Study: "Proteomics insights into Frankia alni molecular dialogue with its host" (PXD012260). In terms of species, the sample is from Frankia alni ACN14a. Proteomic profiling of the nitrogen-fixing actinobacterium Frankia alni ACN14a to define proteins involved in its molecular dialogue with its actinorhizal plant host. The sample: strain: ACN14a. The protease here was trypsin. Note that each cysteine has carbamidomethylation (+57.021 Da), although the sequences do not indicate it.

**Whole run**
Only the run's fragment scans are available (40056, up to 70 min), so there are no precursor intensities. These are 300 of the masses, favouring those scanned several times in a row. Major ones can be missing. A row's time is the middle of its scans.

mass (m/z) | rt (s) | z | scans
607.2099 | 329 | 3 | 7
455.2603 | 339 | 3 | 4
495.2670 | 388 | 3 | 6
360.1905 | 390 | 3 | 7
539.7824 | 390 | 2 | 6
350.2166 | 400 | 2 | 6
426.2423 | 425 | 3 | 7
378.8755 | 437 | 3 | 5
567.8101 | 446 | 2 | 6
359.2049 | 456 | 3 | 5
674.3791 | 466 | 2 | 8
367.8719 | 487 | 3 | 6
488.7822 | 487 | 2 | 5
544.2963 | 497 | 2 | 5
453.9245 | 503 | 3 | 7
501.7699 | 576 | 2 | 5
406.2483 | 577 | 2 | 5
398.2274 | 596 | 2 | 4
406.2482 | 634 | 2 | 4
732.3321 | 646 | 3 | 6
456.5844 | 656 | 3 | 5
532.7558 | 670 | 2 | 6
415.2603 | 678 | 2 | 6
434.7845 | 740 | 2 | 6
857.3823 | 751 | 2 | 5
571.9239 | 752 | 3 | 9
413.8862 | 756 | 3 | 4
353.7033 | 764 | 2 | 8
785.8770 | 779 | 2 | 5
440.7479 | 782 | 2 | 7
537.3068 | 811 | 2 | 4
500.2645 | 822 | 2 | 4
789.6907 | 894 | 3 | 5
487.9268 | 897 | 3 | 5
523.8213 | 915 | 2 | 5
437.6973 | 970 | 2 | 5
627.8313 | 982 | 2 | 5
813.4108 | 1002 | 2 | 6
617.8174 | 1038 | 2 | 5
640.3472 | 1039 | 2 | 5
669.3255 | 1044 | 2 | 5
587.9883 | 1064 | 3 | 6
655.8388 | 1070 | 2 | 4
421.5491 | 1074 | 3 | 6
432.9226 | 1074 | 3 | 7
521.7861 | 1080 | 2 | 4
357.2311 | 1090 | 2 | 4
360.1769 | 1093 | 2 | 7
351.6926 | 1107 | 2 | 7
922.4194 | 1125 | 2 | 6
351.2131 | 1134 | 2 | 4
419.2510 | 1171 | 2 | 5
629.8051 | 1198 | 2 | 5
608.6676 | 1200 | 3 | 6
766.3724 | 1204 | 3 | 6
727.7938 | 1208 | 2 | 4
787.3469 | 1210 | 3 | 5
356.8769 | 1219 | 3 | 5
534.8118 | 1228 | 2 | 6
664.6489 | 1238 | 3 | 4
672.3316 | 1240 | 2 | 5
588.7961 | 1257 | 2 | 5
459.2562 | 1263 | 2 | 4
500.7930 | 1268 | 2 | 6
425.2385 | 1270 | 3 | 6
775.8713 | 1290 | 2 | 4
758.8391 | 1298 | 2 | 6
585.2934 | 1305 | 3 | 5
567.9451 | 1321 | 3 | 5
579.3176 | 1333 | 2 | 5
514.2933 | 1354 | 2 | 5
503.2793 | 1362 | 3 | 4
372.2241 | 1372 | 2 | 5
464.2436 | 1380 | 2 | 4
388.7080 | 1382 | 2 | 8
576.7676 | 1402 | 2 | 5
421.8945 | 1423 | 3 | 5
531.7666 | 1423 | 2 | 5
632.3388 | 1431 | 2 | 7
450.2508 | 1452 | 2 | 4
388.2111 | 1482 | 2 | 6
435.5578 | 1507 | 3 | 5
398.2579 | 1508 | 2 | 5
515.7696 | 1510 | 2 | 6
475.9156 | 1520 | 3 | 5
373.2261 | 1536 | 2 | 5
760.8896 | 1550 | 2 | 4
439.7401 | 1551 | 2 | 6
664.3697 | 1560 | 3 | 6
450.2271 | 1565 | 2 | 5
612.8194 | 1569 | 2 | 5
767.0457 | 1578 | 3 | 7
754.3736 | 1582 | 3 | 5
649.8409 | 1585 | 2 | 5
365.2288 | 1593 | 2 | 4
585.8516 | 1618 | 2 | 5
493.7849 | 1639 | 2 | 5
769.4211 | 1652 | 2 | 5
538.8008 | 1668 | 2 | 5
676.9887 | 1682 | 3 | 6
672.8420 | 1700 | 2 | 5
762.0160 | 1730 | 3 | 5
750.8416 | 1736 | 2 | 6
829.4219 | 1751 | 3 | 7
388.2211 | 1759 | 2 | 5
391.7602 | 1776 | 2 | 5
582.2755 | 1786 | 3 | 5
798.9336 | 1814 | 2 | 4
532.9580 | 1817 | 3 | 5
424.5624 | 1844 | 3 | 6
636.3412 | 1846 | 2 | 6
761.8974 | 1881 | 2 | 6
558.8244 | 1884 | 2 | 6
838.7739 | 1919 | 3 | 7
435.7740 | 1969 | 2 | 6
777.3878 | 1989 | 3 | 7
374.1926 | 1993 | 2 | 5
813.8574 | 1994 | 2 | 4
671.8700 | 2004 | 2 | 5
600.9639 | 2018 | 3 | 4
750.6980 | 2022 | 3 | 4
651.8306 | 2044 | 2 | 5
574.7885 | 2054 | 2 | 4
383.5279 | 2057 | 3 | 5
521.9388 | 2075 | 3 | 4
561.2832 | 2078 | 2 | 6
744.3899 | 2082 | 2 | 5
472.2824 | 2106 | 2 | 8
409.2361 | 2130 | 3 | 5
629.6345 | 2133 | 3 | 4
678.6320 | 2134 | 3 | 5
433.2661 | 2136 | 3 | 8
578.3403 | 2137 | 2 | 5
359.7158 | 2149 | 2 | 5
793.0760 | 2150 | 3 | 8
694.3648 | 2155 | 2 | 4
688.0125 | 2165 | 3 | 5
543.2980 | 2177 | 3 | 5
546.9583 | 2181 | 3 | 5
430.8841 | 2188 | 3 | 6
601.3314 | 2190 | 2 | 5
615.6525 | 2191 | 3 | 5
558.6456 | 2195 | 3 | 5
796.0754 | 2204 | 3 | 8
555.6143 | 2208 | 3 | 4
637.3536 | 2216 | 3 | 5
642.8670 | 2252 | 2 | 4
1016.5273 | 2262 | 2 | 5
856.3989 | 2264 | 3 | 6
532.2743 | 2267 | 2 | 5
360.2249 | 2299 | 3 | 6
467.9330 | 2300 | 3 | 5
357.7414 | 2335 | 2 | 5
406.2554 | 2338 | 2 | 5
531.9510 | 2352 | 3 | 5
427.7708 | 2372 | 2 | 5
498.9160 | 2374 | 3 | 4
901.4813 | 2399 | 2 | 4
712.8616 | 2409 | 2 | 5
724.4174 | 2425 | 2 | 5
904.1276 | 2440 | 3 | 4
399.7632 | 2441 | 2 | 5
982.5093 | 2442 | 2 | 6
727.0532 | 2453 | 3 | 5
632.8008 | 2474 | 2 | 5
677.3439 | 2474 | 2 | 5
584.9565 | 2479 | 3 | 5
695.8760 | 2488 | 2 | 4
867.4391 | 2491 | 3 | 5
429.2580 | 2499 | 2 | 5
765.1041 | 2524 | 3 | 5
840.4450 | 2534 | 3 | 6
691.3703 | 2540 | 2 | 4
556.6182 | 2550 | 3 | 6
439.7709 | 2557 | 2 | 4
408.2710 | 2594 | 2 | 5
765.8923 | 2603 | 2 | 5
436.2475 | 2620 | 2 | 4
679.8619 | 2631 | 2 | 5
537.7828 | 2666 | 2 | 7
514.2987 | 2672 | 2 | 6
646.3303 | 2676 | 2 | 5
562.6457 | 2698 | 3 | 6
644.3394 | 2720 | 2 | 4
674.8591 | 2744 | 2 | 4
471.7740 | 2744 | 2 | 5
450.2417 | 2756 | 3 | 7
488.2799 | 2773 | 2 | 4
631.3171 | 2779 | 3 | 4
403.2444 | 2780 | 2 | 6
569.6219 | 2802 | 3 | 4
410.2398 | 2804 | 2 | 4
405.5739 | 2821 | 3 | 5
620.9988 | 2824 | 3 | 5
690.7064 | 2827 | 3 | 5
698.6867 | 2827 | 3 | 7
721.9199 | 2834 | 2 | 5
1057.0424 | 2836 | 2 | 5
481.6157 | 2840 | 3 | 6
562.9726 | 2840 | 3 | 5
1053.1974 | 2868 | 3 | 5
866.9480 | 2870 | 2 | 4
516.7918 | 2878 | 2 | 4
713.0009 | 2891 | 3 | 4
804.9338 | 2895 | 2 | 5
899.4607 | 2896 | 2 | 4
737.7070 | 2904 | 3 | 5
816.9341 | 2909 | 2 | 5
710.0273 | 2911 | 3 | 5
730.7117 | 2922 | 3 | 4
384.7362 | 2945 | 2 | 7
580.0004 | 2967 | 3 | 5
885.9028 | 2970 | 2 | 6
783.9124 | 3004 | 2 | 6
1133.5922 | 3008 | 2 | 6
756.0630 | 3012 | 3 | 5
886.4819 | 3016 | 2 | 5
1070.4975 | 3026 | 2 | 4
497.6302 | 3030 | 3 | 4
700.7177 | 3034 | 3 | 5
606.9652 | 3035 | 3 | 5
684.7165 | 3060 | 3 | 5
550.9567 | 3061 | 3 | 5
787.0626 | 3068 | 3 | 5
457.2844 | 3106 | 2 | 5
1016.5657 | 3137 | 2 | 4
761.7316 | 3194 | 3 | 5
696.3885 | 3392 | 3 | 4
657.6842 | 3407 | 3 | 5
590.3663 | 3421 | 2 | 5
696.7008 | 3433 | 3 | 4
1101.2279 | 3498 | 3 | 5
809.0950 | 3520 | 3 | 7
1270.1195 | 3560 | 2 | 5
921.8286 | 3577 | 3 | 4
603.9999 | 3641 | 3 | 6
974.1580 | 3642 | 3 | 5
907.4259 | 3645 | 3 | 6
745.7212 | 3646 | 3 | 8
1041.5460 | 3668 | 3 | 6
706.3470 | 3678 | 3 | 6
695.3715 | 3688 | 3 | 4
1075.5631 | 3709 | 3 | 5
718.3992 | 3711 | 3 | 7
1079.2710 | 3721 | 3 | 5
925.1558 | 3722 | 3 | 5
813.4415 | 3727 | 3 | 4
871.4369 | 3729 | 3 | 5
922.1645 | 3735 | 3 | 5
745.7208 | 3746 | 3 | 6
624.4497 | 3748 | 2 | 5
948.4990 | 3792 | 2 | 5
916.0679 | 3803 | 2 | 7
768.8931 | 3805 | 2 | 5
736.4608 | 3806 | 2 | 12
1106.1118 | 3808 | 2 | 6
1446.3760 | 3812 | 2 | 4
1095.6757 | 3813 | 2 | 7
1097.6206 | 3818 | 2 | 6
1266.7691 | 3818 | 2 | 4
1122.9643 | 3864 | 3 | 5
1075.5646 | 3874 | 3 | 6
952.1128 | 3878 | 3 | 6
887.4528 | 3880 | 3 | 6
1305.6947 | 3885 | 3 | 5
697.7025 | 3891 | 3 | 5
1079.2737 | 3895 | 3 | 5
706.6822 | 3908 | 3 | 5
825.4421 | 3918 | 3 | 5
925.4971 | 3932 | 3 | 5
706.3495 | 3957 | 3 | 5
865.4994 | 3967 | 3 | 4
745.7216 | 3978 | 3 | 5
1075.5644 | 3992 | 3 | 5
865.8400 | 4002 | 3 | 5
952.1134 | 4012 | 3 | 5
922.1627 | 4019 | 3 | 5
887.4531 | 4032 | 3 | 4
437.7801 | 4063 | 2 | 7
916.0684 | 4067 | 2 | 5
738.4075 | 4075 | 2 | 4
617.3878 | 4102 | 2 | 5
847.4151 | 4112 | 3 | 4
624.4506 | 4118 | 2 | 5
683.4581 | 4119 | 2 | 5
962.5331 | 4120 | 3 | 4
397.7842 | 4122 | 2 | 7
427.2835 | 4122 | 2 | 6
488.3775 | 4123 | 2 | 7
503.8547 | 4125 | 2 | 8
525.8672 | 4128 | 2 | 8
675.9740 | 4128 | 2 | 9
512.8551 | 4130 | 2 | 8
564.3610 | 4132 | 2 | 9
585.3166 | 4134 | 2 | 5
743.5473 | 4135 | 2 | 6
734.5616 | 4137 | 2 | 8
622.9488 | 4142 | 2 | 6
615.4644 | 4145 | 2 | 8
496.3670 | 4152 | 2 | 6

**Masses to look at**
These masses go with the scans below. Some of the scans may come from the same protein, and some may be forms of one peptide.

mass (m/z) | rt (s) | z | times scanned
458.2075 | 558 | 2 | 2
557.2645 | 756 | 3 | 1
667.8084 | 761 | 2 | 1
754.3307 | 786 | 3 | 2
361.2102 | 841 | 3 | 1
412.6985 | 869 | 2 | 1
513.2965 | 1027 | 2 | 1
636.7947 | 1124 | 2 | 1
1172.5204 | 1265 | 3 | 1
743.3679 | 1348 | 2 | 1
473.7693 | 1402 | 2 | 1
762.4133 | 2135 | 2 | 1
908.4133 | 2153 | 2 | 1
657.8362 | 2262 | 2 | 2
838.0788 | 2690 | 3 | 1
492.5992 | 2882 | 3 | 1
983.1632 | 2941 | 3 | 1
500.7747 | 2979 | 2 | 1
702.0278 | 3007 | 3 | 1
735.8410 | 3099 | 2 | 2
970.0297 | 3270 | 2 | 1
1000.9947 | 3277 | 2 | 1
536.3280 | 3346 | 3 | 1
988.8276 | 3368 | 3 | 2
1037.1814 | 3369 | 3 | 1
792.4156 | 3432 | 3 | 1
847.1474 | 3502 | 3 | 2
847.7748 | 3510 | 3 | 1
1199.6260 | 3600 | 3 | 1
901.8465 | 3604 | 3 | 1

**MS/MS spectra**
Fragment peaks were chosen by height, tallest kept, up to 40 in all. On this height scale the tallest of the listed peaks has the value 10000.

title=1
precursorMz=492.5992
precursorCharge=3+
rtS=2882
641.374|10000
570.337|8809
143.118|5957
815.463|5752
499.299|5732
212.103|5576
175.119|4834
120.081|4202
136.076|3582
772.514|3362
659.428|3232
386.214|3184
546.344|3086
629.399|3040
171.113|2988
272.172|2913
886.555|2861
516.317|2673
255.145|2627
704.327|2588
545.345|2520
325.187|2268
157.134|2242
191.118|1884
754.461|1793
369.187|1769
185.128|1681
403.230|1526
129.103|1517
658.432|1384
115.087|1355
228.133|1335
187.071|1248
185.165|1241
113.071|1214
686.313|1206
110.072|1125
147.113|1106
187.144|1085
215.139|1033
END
Candidate: IGTDYATLAAINPR, confident
Identified fragments:
imm(Y) 136.08
a2+ 143.12
LA-CO internal 157.13
b2+ 171.11
y1+ 175.12
LA internal 185.13
TL-CO internal 187.14
NP internal 212.10
TL internal 215.14
IN internal 228.13
y2-NH3+ 255.15
y2+ 272.17
INP internal 325.19
y3-NH3+ 369.19
y3+ 386.21
y4+ 499.30
y5+ 570.34
y6+ 641.37
b7-H2O+ 704.33
y7+ 754.46

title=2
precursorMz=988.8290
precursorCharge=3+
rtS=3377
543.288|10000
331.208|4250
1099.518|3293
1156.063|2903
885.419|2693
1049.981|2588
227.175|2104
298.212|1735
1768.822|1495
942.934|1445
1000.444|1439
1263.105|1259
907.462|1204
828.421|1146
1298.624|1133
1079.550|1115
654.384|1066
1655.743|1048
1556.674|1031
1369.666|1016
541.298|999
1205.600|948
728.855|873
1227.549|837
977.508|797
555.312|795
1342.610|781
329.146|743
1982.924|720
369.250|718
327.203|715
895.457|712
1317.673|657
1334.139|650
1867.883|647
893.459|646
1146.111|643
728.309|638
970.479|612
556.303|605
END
Candidate: LLAAADVLVVDDTPDELDRDGLDPDGVR, confident
Identified fragments:
b2+ 227.18
b3+ 298.21
LAAA internal 327.20
AAAD internal 329.15
y3+ 331.21
b4+ 369.25
y5+ 543.29
b6+ 555.31
b7+ 654.38
y13++ 728.86
y8+ 828.42
y16++ 885.42
y17++ 942.93
y18++ 1000.44
y19++ 1049.98
y20++ 1099.52
y21++ 1156.06
y22++ 1205.60
y23++ 1263.11
y24++ 1298.62
y25++ 1334.14
y26++ 1369.67

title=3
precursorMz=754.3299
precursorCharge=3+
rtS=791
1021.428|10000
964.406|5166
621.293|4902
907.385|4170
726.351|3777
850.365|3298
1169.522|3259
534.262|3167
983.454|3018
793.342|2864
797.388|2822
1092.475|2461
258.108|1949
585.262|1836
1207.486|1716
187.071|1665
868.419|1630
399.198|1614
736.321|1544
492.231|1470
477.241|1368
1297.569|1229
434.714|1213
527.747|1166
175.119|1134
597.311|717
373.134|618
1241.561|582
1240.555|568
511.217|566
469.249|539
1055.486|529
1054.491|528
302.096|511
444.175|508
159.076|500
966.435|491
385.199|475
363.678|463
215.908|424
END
Candidate: GRGPTGAEAADADAGGGGGDSGGGSTR, confident
Identified fragments:
TG internal 159.08
y1+ 175.12
AD internal 187.07
GAE internal 258.11
DAD internal 302.10
b8++ 363.68
ADAD internal 373.13
b9++ 399.20
b10++ 434.71
b5+ 469.25
y5+ 477.24
b11++ 492.23
y13++ 511.22
b12++ 527.75
y6+ 534.26
b13++ 585.26
b7+ 597.31
y7+ 621.29
b8+ 726.35
y8+ 736.32
y9+ 793.34
b9+ 797.39
y10+ 850.37
b10+ 868.42
y11+ 907.39
y12+ 964.41
b11-NH3+ 966.44
b11+ 983.45
y13+ 1021.43
b12+ 1054.49
b12+ M+1 1055.49
y14+ 1092.48
b13+ 1169.52
y15+ 1207.49
b14+ 1240.56
b14+ M+1 1241.56
b15+ 1297.57

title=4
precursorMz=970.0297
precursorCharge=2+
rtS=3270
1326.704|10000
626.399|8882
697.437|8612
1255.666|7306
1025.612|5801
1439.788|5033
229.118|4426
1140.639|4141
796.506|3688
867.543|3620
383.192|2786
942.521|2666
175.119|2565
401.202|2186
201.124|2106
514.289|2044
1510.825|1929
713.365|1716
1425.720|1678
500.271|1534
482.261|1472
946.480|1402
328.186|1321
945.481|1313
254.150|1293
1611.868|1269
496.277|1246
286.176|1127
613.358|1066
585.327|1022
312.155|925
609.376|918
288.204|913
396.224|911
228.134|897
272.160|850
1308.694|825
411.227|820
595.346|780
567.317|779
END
Candidate: VEVTALADDGTAVAPLQLR, confident
Identified fragments:
y1+ 175.12
a2+ 201.12
b2+ 229.12
VTA-H2O internal 254.15
VTA internal 272.16
TAL internal 286.18
y2+ 288.20
b3+ 328.19
EVTA internal 401.20
b4-H2O+ 411.23
b5-H2O+ 482.26
b5+ 500.27
b6-H2O+ 595.35
y5-NH3+ 609.38
b6+ 613.36
y5+ 626.40
y6+ 697.44
y7+ 796.51
y8+ 867.54
y10+ 1025.61
y11+ 1140.64
y12+ 1255.67
y13-H2O+ 1308.69
y13+ 1326.70
y14+ 1439.79
y15+ 1510.83
y16+ 1611.87

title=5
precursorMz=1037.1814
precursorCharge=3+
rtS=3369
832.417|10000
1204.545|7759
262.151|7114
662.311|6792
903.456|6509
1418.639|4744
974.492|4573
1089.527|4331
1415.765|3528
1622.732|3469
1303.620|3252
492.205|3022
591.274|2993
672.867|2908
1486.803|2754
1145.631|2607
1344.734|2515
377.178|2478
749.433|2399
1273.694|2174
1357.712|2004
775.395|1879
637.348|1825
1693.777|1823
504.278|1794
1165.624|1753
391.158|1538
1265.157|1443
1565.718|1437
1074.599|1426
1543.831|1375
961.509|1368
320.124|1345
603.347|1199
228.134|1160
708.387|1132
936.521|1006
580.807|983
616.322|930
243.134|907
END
Candidate: ALSLQVHPDLAQAAAGFDVDDAAGLAVDDSR picked at isotope +1, confident
Identified fragments:
QV internal 228.13
y2+ 262.15
GFD internal 320.12
y3+ 377.18
y4+ 492.21
y5+ 591.27
b12++ 637.35
y6+ 662.31
b13++ 672.87
b14++ 708.39
b7+ 749.43
y7+ 775.40
y8+ 832.42
y9+ 903.46
b9+ 961.51
y10+ 974.49
b10+ 1074.60
y11+ 1089.53
b11+ 1145.63
y12+ 1204.55
b12+ 1273.69
y13+ 1303.62
b13+ 1344.73
b14+ 1415.77
y14+ 1418.64
b15+ 1486.80
b16+ 1543.83
y15+ 1565.72
y16+ 1622.73
y17+ 1693.78

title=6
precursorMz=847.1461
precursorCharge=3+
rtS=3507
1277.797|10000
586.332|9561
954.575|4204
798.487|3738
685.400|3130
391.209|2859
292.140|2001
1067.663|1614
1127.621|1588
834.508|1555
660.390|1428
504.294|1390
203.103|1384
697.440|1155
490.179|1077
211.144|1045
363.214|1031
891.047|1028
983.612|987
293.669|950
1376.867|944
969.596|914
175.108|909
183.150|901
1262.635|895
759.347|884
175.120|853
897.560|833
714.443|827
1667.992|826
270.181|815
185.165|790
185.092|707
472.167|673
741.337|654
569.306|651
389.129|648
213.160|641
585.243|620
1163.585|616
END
Candidate: TTDGDLGVLPGHVPLLGVLVPGGTVR, confident
Identified fragments:
a2+ 175.11
y1+ 175.12
LP-CO internal 183.15
b2-H2O+ 185.09
VL-CO internal 185.17
b2+ 203.10
LP internal 211.14
VL internal 213.16
LGV internal 270.18
PGH internal 292.14
y6++ 293.67
TDGD internal 389.13
PGHV internal 391.21
b5-H2O+ 472.17
b5+ 490.18
y6-NH3+ 569.31
y6+ 586.33
y7+ 685.40
b8-H2O+ 741.34
b8+ 759.35
y8+ 798.49
y17++ 834.51
y18++ 891.05
y9+ 897.56
y10+ 954.58
y11+ 1067.66
b13+ 1262.64
y13+ 1277.80
y14+ 1376.87
y17+ 1667.99

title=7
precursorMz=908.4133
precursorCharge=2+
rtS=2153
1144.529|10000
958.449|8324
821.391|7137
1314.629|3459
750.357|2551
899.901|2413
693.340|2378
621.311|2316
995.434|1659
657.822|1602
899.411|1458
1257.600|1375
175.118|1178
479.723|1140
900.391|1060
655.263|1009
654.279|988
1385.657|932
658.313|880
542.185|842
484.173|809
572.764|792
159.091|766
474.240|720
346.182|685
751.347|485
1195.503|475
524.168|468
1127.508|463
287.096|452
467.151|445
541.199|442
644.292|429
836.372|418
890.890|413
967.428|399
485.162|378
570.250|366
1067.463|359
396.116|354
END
Candidate: GSGNDAGIWHAEFQNGR, confident
Identified fragments:
imm(W) 159.09
y1+ 175.12
GND internal 287.10
y3+ 346.18
y4+ 474.24
y8++ 479.72
b6-H2O+ 484.17
b6-NH3+ 485.16
b7-H2O+ 541.20
b7-NH3+ 542.19
y9++ 572.76
y5+ 621.31
b8-H2O+ 654.28
b8-NH3+ 655.26
y11++ 657.82
y12++ 693.34
y6+ 750.36
y7+ 821.39
y15++ 836.37
parent-H2O++ 899.41
parent-NH3++ 899.90
y8+ 958.45
a10+ 967.43
b10+ 995.43
y9-NH3+ 1127.51
y9+ 1144.53
b12+ 1195.50
y10+ 1257.60
y11+ 1314.63
y12+ 1385.66

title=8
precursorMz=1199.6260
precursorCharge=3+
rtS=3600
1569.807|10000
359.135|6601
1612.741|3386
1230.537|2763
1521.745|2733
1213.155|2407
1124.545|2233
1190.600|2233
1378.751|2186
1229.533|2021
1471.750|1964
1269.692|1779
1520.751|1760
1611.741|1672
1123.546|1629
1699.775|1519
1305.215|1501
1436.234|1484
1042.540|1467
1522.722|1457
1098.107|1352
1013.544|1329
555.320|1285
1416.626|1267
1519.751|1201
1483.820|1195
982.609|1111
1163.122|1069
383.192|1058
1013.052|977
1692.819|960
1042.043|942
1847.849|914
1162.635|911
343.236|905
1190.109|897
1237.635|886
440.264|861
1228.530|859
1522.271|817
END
Candidate: GWDVPVADFALTEAVCTGGSVPVGRPTVLLAVEGR picked at isotope +1, fairly confident
Identified fragments:
b3+ 359.14
PVAD internal 383.19
y20++ 1013.05
y22++ 1098.11
y23++ 1162.64
y24++ 1213.16
y25++ 1269.69
y26++ 1305.22
y27++ 1378.75
y28++ 1436.23
y29++ 1471.75
y31++ 1569.81

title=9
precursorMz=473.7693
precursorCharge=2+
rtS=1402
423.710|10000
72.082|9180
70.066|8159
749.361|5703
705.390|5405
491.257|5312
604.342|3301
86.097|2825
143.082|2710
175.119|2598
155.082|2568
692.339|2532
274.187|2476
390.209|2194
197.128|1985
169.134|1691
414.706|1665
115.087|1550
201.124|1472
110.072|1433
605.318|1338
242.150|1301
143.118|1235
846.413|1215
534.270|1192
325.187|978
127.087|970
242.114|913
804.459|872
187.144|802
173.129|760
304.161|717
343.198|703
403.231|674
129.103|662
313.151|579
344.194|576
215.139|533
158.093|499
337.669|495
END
Candidate: AAVTLTGTGR, confident
Identified fragments:
imm(V) 72.08
imm(L/I) 86.10
a2+ 115.09
b2+ 143.08
y1-NH3+ 158.09
VT-CO internal 173.13
y1+ 175.12
TL-CO internal 187.14
VT internal 201.12
TL internal 215.14
b3+ 242.15
b4-H2O+ 325.19
b4+ 343.20
y7-H2O++ 344.19
y4+ 390.21
y5+ 491.26
y6+ 604.34
y7+ 705.39
y8+ 804.46
Likely also present: VPGSAMEVR [z=2] - b2+ 197.13, y2+ 274.19, y3+ 403.23, y4+ 534.27, y6+ 692.34, y7+ 749.36, y8+ 846.41

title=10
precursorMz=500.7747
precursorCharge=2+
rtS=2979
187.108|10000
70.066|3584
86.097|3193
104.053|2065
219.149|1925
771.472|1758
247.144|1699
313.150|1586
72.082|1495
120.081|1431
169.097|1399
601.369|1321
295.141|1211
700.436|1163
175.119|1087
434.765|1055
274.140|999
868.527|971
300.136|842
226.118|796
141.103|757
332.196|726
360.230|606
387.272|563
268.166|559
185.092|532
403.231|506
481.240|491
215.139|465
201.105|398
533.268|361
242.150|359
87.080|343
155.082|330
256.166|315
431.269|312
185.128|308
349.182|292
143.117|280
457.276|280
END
Candidate: VFLAAPGASPA, confident
Identified fragments:
imm(P) 70.07
imm(V) 72.08
imm(L/I) 86.10
imm(F) 120.08
PG internal 155.08
y2-H2O+ 169.10
SP internal 185.09
LA internal 185.13
y2+ 187.11
a2+ 219.15
APG internal 226.12
b2+ 247.14
LAA internal 256.17
y3+ 274.14
PGAS internal 313.15
FLA internal 332.20
b3+ 360.23
FLAA internal 403.23
b4+ 431.27
y6-H2O+ 481.24
Likely also present: MPAVVDLVR [z=2] - y1+ 175.12, b3+ 300.14, y3+ 387.27, y5+ 601.37, y6+ 700.44, y7+ 771.47, y8+ 868.53

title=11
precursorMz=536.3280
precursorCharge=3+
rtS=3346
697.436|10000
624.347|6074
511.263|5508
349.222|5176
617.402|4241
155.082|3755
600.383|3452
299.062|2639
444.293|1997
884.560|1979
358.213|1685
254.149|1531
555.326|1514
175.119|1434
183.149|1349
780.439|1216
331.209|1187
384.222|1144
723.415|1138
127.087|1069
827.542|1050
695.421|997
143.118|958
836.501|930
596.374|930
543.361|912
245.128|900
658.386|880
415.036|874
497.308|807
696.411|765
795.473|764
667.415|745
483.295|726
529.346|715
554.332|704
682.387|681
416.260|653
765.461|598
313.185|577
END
Candidate: RPAADLVGPLPFLLK, fairly confident
Identified fragments:
VGP internal 254.15
LPF internal 358.21
b5+ 511.26
y5+ 617.40
b6+ 624.35
a7+ 695.42
b7+ 723.42
b8+ 780.44
y7+ 827.54
y8+ 884.56

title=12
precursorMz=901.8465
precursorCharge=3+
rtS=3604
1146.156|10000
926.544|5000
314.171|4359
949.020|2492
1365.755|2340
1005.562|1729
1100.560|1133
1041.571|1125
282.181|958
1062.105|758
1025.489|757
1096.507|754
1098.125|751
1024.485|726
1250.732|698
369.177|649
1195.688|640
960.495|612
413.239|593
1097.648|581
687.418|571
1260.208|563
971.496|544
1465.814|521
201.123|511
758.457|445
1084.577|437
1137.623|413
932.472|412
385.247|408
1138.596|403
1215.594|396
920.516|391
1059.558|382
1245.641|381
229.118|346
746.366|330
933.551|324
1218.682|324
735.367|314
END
Candidate: ALEVPALLGAFRPLVDDPAAGAATVLR, fairly confident
Identified fragments:
TV internal 201.12
EV internal 229.12
PAL internal 282.18
b3+ 314.17
a4+ 385.25
b4+ 413.24
y7+ 687.42
y8+ 758.46
y18++ 920.52
y10+ 926.54
y19++ 949.02
y20++ 1005.56
y11+ 1041.57
y21++ 1062.11
y23-NH3++ 1137.62
y12-H2O+ 1138.60
y23++ 1146.16
y24++ 1195.69
y25++ 1260.21
y15+ 1465.81

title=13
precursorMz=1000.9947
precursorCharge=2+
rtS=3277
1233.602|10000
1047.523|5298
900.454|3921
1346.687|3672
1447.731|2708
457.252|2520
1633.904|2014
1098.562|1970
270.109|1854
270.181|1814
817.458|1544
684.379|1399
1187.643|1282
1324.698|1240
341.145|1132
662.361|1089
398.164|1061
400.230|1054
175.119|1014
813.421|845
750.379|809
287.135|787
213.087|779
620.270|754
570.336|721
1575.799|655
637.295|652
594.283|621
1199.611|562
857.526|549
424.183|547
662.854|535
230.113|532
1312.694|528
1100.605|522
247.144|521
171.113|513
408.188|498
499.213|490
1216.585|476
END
Candidate: GVGPDQTIWFSENLGPQR, confident
Identified fragments:
y1+ 175.12
PD internal 213.09
QT internal 230.11
GPD internal 270.11
PDQ internal 341.15
GPDQ internal 398.16
y3+ 400.23
b5-H2O+ 408.19
y4+ 457.25
y5+ 570.34
b7-H2O+ 637.30
y6+ 684.38
b8-H2O+ 750.38
y7+ 813.42
y8+ 900.45
y9+ 1047.52
y10-NH3+ 1216.59
y10+ 1233.60
y11+ 1346.69
y12+ 1447.73
y13+ 1575.80
Likely also present: GLVVPVIHSAGDLNLTGLAR [z=2] - b2+ 171.11, b3+ 270.18, y8+ 857.53, y11+ 1100.61, y12+ 1187.64, y13+ 1324.70, y16+ 1633.90

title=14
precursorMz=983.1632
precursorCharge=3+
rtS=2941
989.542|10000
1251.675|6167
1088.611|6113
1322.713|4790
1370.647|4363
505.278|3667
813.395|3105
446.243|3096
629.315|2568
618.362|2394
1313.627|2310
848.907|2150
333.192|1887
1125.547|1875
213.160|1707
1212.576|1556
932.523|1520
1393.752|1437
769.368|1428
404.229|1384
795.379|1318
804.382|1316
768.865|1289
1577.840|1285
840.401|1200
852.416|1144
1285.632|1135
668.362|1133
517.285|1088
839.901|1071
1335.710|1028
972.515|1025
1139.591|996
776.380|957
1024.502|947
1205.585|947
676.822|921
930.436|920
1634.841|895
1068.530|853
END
Candidate: WSAQRPSPGGTSTGPSAAYVGNTVITAWK, confident
Identified fragments:
VI internal 213.16
y2+ 333.19
y3+ 404.23
y4+ 505.28
y5+ 618.36
b5+ 629.32
b14-H2O++ 676.82
b16-H2O++ 768.87
b16-H2O++ M+1 769.37
b17-H2O++ 804.38
b7+ 813.40
b18-H2O++ 839.90
b18-NH3++ 840.40
b18++ 848.91
b19++ 930.44
y8+ 932.52
y9-NH3+ 972.52
y9+ 989.54
b10+ 1024.50
y10+ 1088.61
b11+ 1125.55
b12+ 1212.58
y11+ 1251.68
a13+ 1285.63
b13+ 1313.63
y12+ 1322.71
b14+ 1370.65
y13+ 1393.75
y15+ 1577.84

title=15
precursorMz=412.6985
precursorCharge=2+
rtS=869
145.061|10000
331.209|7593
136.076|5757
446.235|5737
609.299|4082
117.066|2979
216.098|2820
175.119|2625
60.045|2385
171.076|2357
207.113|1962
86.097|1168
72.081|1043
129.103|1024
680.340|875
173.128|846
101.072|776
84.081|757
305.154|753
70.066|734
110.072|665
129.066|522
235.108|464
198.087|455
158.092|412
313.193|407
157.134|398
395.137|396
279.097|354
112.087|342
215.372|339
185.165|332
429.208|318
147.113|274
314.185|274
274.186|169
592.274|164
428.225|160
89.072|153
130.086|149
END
Candidate: SGAYDGVR, confident
Identified fragments:
a1+ 60.05
imm(V) 72.08
GA-CO internal 101.07
imm(R-NH3) 112.09
a2+ 117.07
GA internal 129.07
imm(Y) 136.08
b2+ 145.06
y1-NH3+ 158.09
y1+ 175.12
b3-H2O+ 198.09
AY-CO internal 207.11
b3+ 216.10
AY internal 235.11
y2+ 274.19
YD internal 279.10
y5++ 305.15
y3-NH3+ 314.19
y3+ 331.21
y4-H2O+ 428.23
y4-NH3+ 429.21
y4+ 446.24
y5-NH3+ 592.27
y5+ 609.30
y6+ 680.34

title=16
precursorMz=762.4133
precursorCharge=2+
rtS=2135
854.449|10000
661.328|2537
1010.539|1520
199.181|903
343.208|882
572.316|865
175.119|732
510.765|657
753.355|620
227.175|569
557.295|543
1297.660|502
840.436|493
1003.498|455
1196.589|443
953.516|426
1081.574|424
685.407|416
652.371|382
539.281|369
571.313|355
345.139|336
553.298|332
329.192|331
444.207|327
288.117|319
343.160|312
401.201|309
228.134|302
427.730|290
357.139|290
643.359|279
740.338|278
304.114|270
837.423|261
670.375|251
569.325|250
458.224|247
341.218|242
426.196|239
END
Candidate: LLTDAGVPNAPAQTR, confident
Identified fragments:
y1+ 175.12
a2+ 199.18
b2+ 227.18
AGV internal 228.13
TDA internal 288.12
DAGV internal 343.16
TDAG internal 345.14
LTDA internal 401.20
y8++ 427.73
b6-H2O+ 553.30
b6+ 571.31
y5+ 572.32
y6+ 643.36
b7-H2O+ 652.37
b7+ 670.38
y8-NH3+ 837.42
y8+ 854.45
y9+ 953.52
y10+ 1010.54
y11+ 1081.57
y12+ 1196.59
y13+ 1297.66

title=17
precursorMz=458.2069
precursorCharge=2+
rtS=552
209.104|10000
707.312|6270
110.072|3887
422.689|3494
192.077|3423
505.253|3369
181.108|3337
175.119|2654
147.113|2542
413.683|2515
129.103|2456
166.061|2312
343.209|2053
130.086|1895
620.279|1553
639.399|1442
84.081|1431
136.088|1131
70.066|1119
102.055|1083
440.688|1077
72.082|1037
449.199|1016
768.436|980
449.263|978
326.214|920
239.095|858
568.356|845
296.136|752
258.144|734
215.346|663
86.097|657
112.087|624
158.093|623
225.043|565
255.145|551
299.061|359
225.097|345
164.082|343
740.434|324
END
Candidate: AHSDGSWR, confident
Identified fragments:
imm(H) 110.07
imm(R-NH3) 112.09
y1-NH3+ 158.09
y1+ 175.12
a2+ 181.11
b2+ 209.10
HS internal 225.10
b3+ 296.14
y7-H2O++ 413.68
y7++ 422.69
parent-H2O++ 449.20
y4+ 505.25
y5+ 620.28
y6+ 707.31

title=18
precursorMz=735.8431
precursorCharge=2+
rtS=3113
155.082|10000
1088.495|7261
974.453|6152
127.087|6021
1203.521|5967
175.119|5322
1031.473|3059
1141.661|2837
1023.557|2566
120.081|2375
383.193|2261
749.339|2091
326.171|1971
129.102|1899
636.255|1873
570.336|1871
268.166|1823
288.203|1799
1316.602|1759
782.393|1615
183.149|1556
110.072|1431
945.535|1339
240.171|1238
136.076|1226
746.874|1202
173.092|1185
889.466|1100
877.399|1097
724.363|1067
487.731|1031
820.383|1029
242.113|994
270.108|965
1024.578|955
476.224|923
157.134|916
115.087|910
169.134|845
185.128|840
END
Candidate: GPLDGGPGALCWDR, confident
Identified fragments:
a2+ 127.09
b2+ 155.08
AL-CO internal 157.13
y1+ 175.12
AL internal 185.13
a3+ 240.17
b3+ 268.17
PLD internal 326.17
b4+ 383.19
y3+ 476.22
y8++ 487.73
y4+ 636.26
y5+ 749.34
y6+ 820.38
y7+ 877.40
y8+ 974.45
y9+ 1031.47
y10+ 1088.50
y11+ 1203.52
y12+ 1316.60

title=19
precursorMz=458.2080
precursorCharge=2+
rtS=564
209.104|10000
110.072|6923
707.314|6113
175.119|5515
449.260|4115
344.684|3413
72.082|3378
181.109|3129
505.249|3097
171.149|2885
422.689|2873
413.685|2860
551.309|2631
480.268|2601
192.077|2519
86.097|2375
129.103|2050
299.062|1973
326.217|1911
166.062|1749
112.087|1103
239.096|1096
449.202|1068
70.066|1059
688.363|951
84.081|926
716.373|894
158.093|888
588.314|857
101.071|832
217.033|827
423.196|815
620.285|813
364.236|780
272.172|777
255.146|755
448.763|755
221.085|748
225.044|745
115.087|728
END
Same precursor as scan 17 and at about the same time. The peaks in common include that scan's b2+, y1+, y4+, y5+, y6+ and y7++.
Candidate: AHSDGSWR, confident
Identified fragments:
imm(H) 110.07
imm(R-NH3) 112.09
y1-NH3+ 158.09
y1+ 175.12
a2+ 181.11
b2+ 209.10
y7-H2O++ 413.69
y7++ 422.69
parent-H2O++ 449.20
y4+ 505.25
y5+ 620.29
y6+ 707.31

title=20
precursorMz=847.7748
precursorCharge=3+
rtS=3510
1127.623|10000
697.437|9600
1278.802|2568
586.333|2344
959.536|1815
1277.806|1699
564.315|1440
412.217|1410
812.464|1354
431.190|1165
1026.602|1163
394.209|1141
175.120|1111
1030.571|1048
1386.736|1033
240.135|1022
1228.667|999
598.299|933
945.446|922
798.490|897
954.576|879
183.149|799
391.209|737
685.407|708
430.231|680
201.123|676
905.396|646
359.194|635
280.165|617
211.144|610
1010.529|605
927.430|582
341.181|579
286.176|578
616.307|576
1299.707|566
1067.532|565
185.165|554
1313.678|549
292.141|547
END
Candidate: GTVTAWGTGNPLSATPAFDPLLQAR, confident
Identified fragments:
y1+ 175.12
PL-CO internal 183.15
TV internal 201.12
PL internal 211.14
b3-H2O+ 240.14
b4-H2O+ 341.18
b4+ 359.19
b5-H2O+ 412.22
b5+ 430.23
y10++ 564.32
b6-H2O+ 598.30
b6+ 616.31
y6+ 697.44
y7+ 812.46
b10-H2O+ 927.43
b10+ 945.45
y8+ 959.54
y9+ 1030.57
y10+ 1127.62
y11+ 1228.67
y12+ 1299.71
y13+ 1386.74

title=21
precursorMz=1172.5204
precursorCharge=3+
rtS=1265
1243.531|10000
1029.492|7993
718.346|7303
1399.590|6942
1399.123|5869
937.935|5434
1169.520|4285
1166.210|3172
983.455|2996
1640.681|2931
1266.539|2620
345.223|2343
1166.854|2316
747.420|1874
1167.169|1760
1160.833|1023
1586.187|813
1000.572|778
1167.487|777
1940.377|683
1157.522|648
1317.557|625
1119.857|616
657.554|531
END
Candidate: GRGPTGAEAADADAGGGGGDSGGGSTRQDPVDGGGSDVAR picked at isotope +1, tentative
Identified fragments:
y3+ 345.22
y8+ 718.35
y20++ 937.94
b11+ 983.46
y11+ 1029.49
b13+ 1169.52
b29++ 1243.53
y29++ 1266.54
b32++ 1399.12
b20+ 1640.68

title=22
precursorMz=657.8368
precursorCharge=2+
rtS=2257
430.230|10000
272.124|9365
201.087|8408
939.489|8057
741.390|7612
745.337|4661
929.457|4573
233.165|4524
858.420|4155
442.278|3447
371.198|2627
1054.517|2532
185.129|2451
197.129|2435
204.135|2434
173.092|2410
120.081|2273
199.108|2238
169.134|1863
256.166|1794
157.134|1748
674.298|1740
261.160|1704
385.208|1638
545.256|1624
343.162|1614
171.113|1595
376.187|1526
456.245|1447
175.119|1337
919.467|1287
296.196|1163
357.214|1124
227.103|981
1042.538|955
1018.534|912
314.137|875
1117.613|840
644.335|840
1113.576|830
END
Candidate: IFDPTPSDAPVR, fairly confident
Identified fragments:
imm(F) 120.08
y1+ 175.12
a2+ 233.17
b2+ 261.16
DPT internal 314.14
y7++ 371.20
b3+ 376.19
y4+ 442.28
y6+ 644.34
y7+ 741.39
y9+ 939.49
y10+ 1054.52
Likely also present: AEALALAEDPEGK [z=2] - b2+ 201.09, y2+ 204.14, b3+ 272.12, b4+ 385.21, y4+ 430.23, b5+ 456.25, y5+ 545.26, y6+ 674.30, y7+ 745.34, y8+ 858.42, y9+ 929.46, y10+ 1042.54, y11+ 1113.58

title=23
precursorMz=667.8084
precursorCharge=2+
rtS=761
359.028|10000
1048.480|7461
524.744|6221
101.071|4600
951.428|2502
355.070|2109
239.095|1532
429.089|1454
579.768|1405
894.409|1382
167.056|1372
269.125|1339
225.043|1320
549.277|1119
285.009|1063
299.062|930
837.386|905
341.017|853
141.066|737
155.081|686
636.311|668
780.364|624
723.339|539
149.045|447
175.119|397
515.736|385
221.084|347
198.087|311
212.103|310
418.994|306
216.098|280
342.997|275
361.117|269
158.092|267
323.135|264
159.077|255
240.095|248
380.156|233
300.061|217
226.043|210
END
Candidate: ASQPGGGGSSPNYR, confident
Identified fragments:
imm(Q) 101.07
b2-H2O+ 141.07
PG internal 155.08
y1-NH3+ 158.09
b2+ 159.08
y1+ 175.12
SQ-H2O internal 198.09
PN internal 212.10
SQ internal 216.10
b3-H2O+ 269.13
y11-H2O++ 515.74
y11++ 524.74
y4+ 549.28
y12-H2O++ 579.77
y5+ 636.31
y6+ 723.34
y7+ 780.36
y8+ 837.39
y9+ 894.41
y10+ 951.43
y11+ 1048.48

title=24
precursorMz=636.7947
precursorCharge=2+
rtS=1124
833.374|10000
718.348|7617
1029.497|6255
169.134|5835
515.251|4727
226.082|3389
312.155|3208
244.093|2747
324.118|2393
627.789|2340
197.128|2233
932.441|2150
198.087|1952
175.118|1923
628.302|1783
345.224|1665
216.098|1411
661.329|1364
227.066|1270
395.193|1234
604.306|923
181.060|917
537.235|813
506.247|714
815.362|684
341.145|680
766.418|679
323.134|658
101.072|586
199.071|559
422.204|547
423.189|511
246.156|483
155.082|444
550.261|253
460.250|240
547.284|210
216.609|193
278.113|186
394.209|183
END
Candidate: QDPVDGGGSDVAR, confident
Identified fragments:
a1+ 101.07
PV-CO internal 169.13
y1+ 175.12
PV internal 197.13
a2+ 216.10
b2-H2O+ 226.08
b2-NH3+ 227.07
b2+ 244.09
y2+ 246.16
DPV internal 312.16
b3-H2O+ 323.13
b3-NH3+ 324.12
b3+ 341.15
y3+ 345.22
b4-H2O+ 422.20
b4-NH3+ 423.19
y4+ 460.25
y11-H2O++ 506.25
y11++ 515.25
b5-H2O+ 537.24
y5+ 547.28
y6+ 604.31
parent-H2O++ 627.79
y7+ 661.33
y8+ 718.35
y9-H2O+ 815.36
y9+ 833.37
y10+ 932.44
y11+ 1029.50

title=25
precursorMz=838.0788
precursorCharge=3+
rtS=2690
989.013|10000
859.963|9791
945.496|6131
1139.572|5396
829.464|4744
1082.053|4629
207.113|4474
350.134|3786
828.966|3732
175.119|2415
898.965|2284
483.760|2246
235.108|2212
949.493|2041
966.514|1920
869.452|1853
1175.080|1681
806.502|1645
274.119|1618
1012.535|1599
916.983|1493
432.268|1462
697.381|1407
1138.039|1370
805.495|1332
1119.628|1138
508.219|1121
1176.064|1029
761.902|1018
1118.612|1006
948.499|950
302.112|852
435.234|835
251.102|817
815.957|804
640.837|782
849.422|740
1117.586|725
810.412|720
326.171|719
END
Candidate: YADWSGNPVEITAAAPPPGADTRR, confident
Identified fragments:
y1+ 175.12
a2+ 207.11
b2+ 235.11
WS internal 274.12
DW internal 302.11
PVE internal 326.17
b3+ 350.13
y3+ 432.27
y8++ 435.23
y9++ 483.76
y13++ 640.84
y14++ 697.38
y15++ 761.90
y17++ 859.96
y8+ 869.45
y18++ 916.98
y19++ 945.50
y9-H2O+ 948.50
y9-NH3+ 949.49
y9+ 966.51
y20++ 989.01
y21++ 1082.05
y22++ 1139.57
y23++ 1175.08

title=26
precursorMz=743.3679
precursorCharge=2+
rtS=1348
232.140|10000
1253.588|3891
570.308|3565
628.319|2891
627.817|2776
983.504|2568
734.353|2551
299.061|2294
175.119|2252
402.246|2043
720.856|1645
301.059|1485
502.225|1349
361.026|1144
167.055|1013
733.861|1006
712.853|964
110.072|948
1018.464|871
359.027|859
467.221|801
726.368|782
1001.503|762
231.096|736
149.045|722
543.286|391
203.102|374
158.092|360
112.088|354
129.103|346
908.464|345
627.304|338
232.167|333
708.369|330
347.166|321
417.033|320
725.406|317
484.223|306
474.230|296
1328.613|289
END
Candidate: TEDRPALAFHDGR picked at isotope +1, confident
Identified fragments:
imm(H) 110.07
imm(R-NH3) 112.09
y1-NH3+ 158.09
y1+ 175.12
a2+ 203.10
b2+ 231.10
y2+ 232.14
y3+ 347.17
a4+ 474.23
y4+ 484.22
b4+ 502.23
y10++ 570.31
b11++ 627.30
y11++ 627.82
y11++ M+1 628.32
parent-H2O++ 733.86
parent-NH3++ 734.35
y9+ 983.50
b9+ 1001.50
b11+ 1253.59

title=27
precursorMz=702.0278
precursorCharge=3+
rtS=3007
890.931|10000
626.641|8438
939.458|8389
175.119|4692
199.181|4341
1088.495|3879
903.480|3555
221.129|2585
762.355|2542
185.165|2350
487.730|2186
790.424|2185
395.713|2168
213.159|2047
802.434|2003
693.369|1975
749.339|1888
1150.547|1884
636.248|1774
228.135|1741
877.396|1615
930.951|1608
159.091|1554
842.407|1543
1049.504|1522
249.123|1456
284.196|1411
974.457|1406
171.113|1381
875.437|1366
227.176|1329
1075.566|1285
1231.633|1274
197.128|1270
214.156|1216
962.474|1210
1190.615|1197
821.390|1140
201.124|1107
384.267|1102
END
Compared with scan 18, the neutral mass is about 633.39 Da heavier. Shared peaks include scan 18's y1+, y5+, y7+, y8+, y8++ and y10+.
Candidate: LLPPGRGPLDGGPGALCWDR, fairly confident
Identified fragments:
imm(W) 159.09
y1+ 175.12
a2+ 199.18
b2+ 227.18
y8++ 487.73
y18+++ 626.64
y5+ 749.34
y16++ 842.41
y7+ 877.40
y17++ 890.93
y18-NH3++ 930.95
y18++ 939.46
y8+ 974.46
y10+ 1088.50

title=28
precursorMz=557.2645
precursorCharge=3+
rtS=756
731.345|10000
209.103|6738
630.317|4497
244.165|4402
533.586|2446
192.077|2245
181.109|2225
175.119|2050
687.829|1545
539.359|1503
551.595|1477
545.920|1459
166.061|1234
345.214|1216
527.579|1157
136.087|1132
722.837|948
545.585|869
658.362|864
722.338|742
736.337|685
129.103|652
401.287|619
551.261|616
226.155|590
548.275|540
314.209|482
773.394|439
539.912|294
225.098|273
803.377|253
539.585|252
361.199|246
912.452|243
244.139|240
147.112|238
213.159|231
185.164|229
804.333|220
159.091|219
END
Candidate: AHSDGSWRDQQQVR, fairly confident
Identified fragments:
imm(W) 159.09
y1+ 175.12
a2+ 181.11
b2+ 209.10
HS internal 225.10
y13+++ 533.59
parent-H2O+++ 551.26
y10++ 630.32
y5+ 658.36
y11++ 687.83
y12-H2O++ 722.34
y12-NH3++ 722.84
y12++ 731.35
y6+ 773.39

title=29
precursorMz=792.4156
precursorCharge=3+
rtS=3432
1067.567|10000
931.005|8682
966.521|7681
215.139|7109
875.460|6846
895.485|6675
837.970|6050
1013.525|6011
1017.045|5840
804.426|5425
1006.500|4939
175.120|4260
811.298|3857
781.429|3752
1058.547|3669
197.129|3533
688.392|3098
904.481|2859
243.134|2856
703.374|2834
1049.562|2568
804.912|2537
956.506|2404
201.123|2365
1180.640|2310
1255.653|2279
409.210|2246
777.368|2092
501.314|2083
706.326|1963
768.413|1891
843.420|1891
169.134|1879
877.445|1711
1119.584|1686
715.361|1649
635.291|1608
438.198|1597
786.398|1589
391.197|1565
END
Candidate: MLHAYVAGLGIEIMATSDNVLR picked at isotope +1, confident
Identified fragments:
y1+ 175.12
YVAG internal 391.20
y4+ 501.31
y6+ 703.37
b6+ 715.36
b7+ 786.40
y7+ 804.43
b8+ 843.42
y8+ 875.46
b9+ 956.51
y9+ 1006.50
b10+ 1013.53
y10+ 1119.58
b12+ 1255.65

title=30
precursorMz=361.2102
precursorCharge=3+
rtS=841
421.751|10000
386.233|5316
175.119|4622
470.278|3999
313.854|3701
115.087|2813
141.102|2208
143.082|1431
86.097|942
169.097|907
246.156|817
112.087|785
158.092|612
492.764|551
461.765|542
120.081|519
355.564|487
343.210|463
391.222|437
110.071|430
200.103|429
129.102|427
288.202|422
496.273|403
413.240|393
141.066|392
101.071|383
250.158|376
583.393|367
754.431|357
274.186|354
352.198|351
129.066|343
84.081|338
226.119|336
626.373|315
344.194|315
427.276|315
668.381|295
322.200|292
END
Candidate: AAPAGAAQLRR, fairly confident
Identified fragments:
imm(L/I) 86.10
imm(Q) 101.07
imm(R-NH3) 112.09
a2+ 115.09
AG internal 129.07
AP-CO internal 141.10
b2+ 143.08
y1-NH3+ 158.09
AP internal 169.10
y1+ 175.12
AQ internal 200.10
PAG internal 226.12
y9+++ 313.85
y5++ 322.20
y7++ 386.23
y8-NH3++ 413.24
y8++ 421.75
y3-NH3+ 427.28
y9-NH3++ 461.77
y9++ 470.28
y5-NH3+ 626.37
y7-NH3+ 754.43

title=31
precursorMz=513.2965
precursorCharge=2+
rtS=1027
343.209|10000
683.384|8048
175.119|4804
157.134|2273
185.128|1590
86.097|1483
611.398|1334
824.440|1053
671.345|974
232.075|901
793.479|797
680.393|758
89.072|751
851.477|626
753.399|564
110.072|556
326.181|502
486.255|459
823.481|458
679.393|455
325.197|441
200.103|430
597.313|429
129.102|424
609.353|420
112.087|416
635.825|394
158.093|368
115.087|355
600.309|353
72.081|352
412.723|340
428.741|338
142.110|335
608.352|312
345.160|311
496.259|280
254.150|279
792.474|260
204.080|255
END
Candidate: ALAGVRDPAR, fairly confident
Identified fragments:
imm(V) 72.08
imm(L/I) 86.10
imm(R-NH3) 112.09
a2+ 157.13
y1-NH3+ 158.09
y1+ 175.12
b2+ 185.13
y3-H2O+ 325.20
y3-NH3+ 326.18
y3+ 343.21
y8-NH3++ 412.72
y5-NH3+ 597.31
b7+ 683.38
y7-NH3+ 753.40
a9+ 823.48
y8-NH3+ 824.44
b9+ 851.48

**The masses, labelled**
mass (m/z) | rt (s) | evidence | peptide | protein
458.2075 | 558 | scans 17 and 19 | AHSDGSWR | Uncharacterized protein (Q0RN65)
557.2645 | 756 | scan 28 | AHSDGSWRDQQQVR | Uncharacterized protein (Q0RN65)
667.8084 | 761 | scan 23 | ASQPGGGGSSPNYR | Formyl-CoA transferase (Q0RJZ5)
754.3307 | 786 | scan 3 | GRGPTGAEAADADAGGGGGDSGGGSTR | manA
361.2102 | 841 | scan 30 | AAPAGAAQLRR | Formyl-CoA transferase (Q0RJZ5)
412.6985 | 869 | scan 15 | SGAYDGVR | Formyl-CoA transferase (Q0RJZ5)
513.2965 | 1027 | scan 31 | ALAGVRDPAR | manA
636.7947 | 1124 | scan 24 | QDPVDGGGSDVAR | manA
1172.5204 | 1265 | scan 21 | GRGPTGAEAADADAGGGGGDSGGGSTRQDPVDGGGSDVAR picked at isotope +1 (uncertain) | manA, if the peptide is right
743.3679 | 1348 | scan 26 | TEDRPALAFHDGR picked at isotope +1 | Uncharacterized protein (Q0RN65)
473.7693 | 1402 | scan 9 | AAVTLTGTGR | manA
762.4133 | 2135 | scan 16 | LLTDAGVPNAPAQTR | Formyl-CoA transferase (Q0RJZ5)
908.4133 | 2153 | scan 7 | GSGNDAGIWHAEFQNGR | Uncharacterized protein (Q0RN65)
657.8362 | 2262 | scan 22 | IFDPTPSDAPVR | manA
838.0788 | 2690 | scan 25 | YADWSGNPVEITAAAPPPGADTRR | Formyl-CoA transferase (Q0RJZ5)
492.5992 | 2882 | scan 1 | IGTDYATLAAINPR | Formyl-CoA transferase (Q0RJZ5)
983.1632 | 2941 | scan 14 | WSAQRPSPGGTSTGPSAAYVGNTVITAWK | Uncharacterized protein (Q0RN65)
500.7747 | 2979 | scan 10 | VFLAAPGASPA | manA
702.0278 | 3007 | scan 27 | LLPPGRGPLDGGPGALCWDR | Formyl-CoA transferase (Q0RJZ5)
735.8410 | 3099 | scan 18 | GPLDGGPGALCWDR | Formyl-CoA transferase (Q0RJZ5)
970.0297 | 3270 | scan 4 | VEVTALADDGTAVAPLQLR | manA
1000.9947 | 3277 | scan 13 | GVGPDQTIWFSENLGPQR | Uncharacterized protein (Q0RN65)
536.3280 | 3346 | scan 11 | RPAADLVGPLPFLLK | manA
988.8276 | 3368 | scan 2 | LLAAADVLVVDDTPDELDRDGLDPDGVR | Formyl-CoA transferase (Q0RJZ5)
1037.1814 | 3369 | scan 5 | ALSLQVHPDLAQAAAGFDVDDAAGLAVDDSR picked at isotope +1 | manA
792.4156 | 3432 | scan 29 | MLHAYVAGLGIEIMATSDNVLR picked at isotope +1 | manA
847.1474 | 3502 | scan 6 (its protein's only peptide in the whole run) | TTDGDLGVLPGHVPLLGVLVPGGTVR | atpC (rests on one peptide)
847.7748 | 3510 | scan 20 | GTVTAWGTGNPLSATPAFDPLLQAR | Formyl-CoA transferase (Q0RJZ5)
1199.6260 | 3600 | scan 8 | GWDVPVADFALTEAVCTGGSVPVGRPTVLLAVEGR picked at isotope +1 | manA
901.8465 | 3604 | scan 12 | ALEVPALLGAFRPLVDDPAAGAATVLR | manA

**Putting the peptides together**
- Scans 1, 2, 15, 16, 18, 20, 23, 25, 27 and 30: 10 peptides of Formyl-CoA transferase (FRAAL3522, Q0RJZ5). These scans cover residues 2-9, 36-55, 65-103, 221-234, 307-321, 494-507, 511-535 and 747-770 of its 797 residues.
- Scans 3, 4, 5, 8, 9, 10, 11, 12, 22, 24, 29 and 31: 12 peptides of Mannose-6-phosphate isomerase (manA, Q0RR92). These scans cover residues 61-75, 82-112, 133-142, 149-175, 204-243, 284-305, 321-332, 347-400 and 411-431 of its 431 residues. Scan 21 may belong here too.
- Scans 7, 13, 14, 17, 19, 26 and 28: 6 peptides of Uncharacterized protein (FRAAL2378, Q0RN65). These scans cover residues 22-35, 89-101, 108-125 and 198-243 of its 285 residues.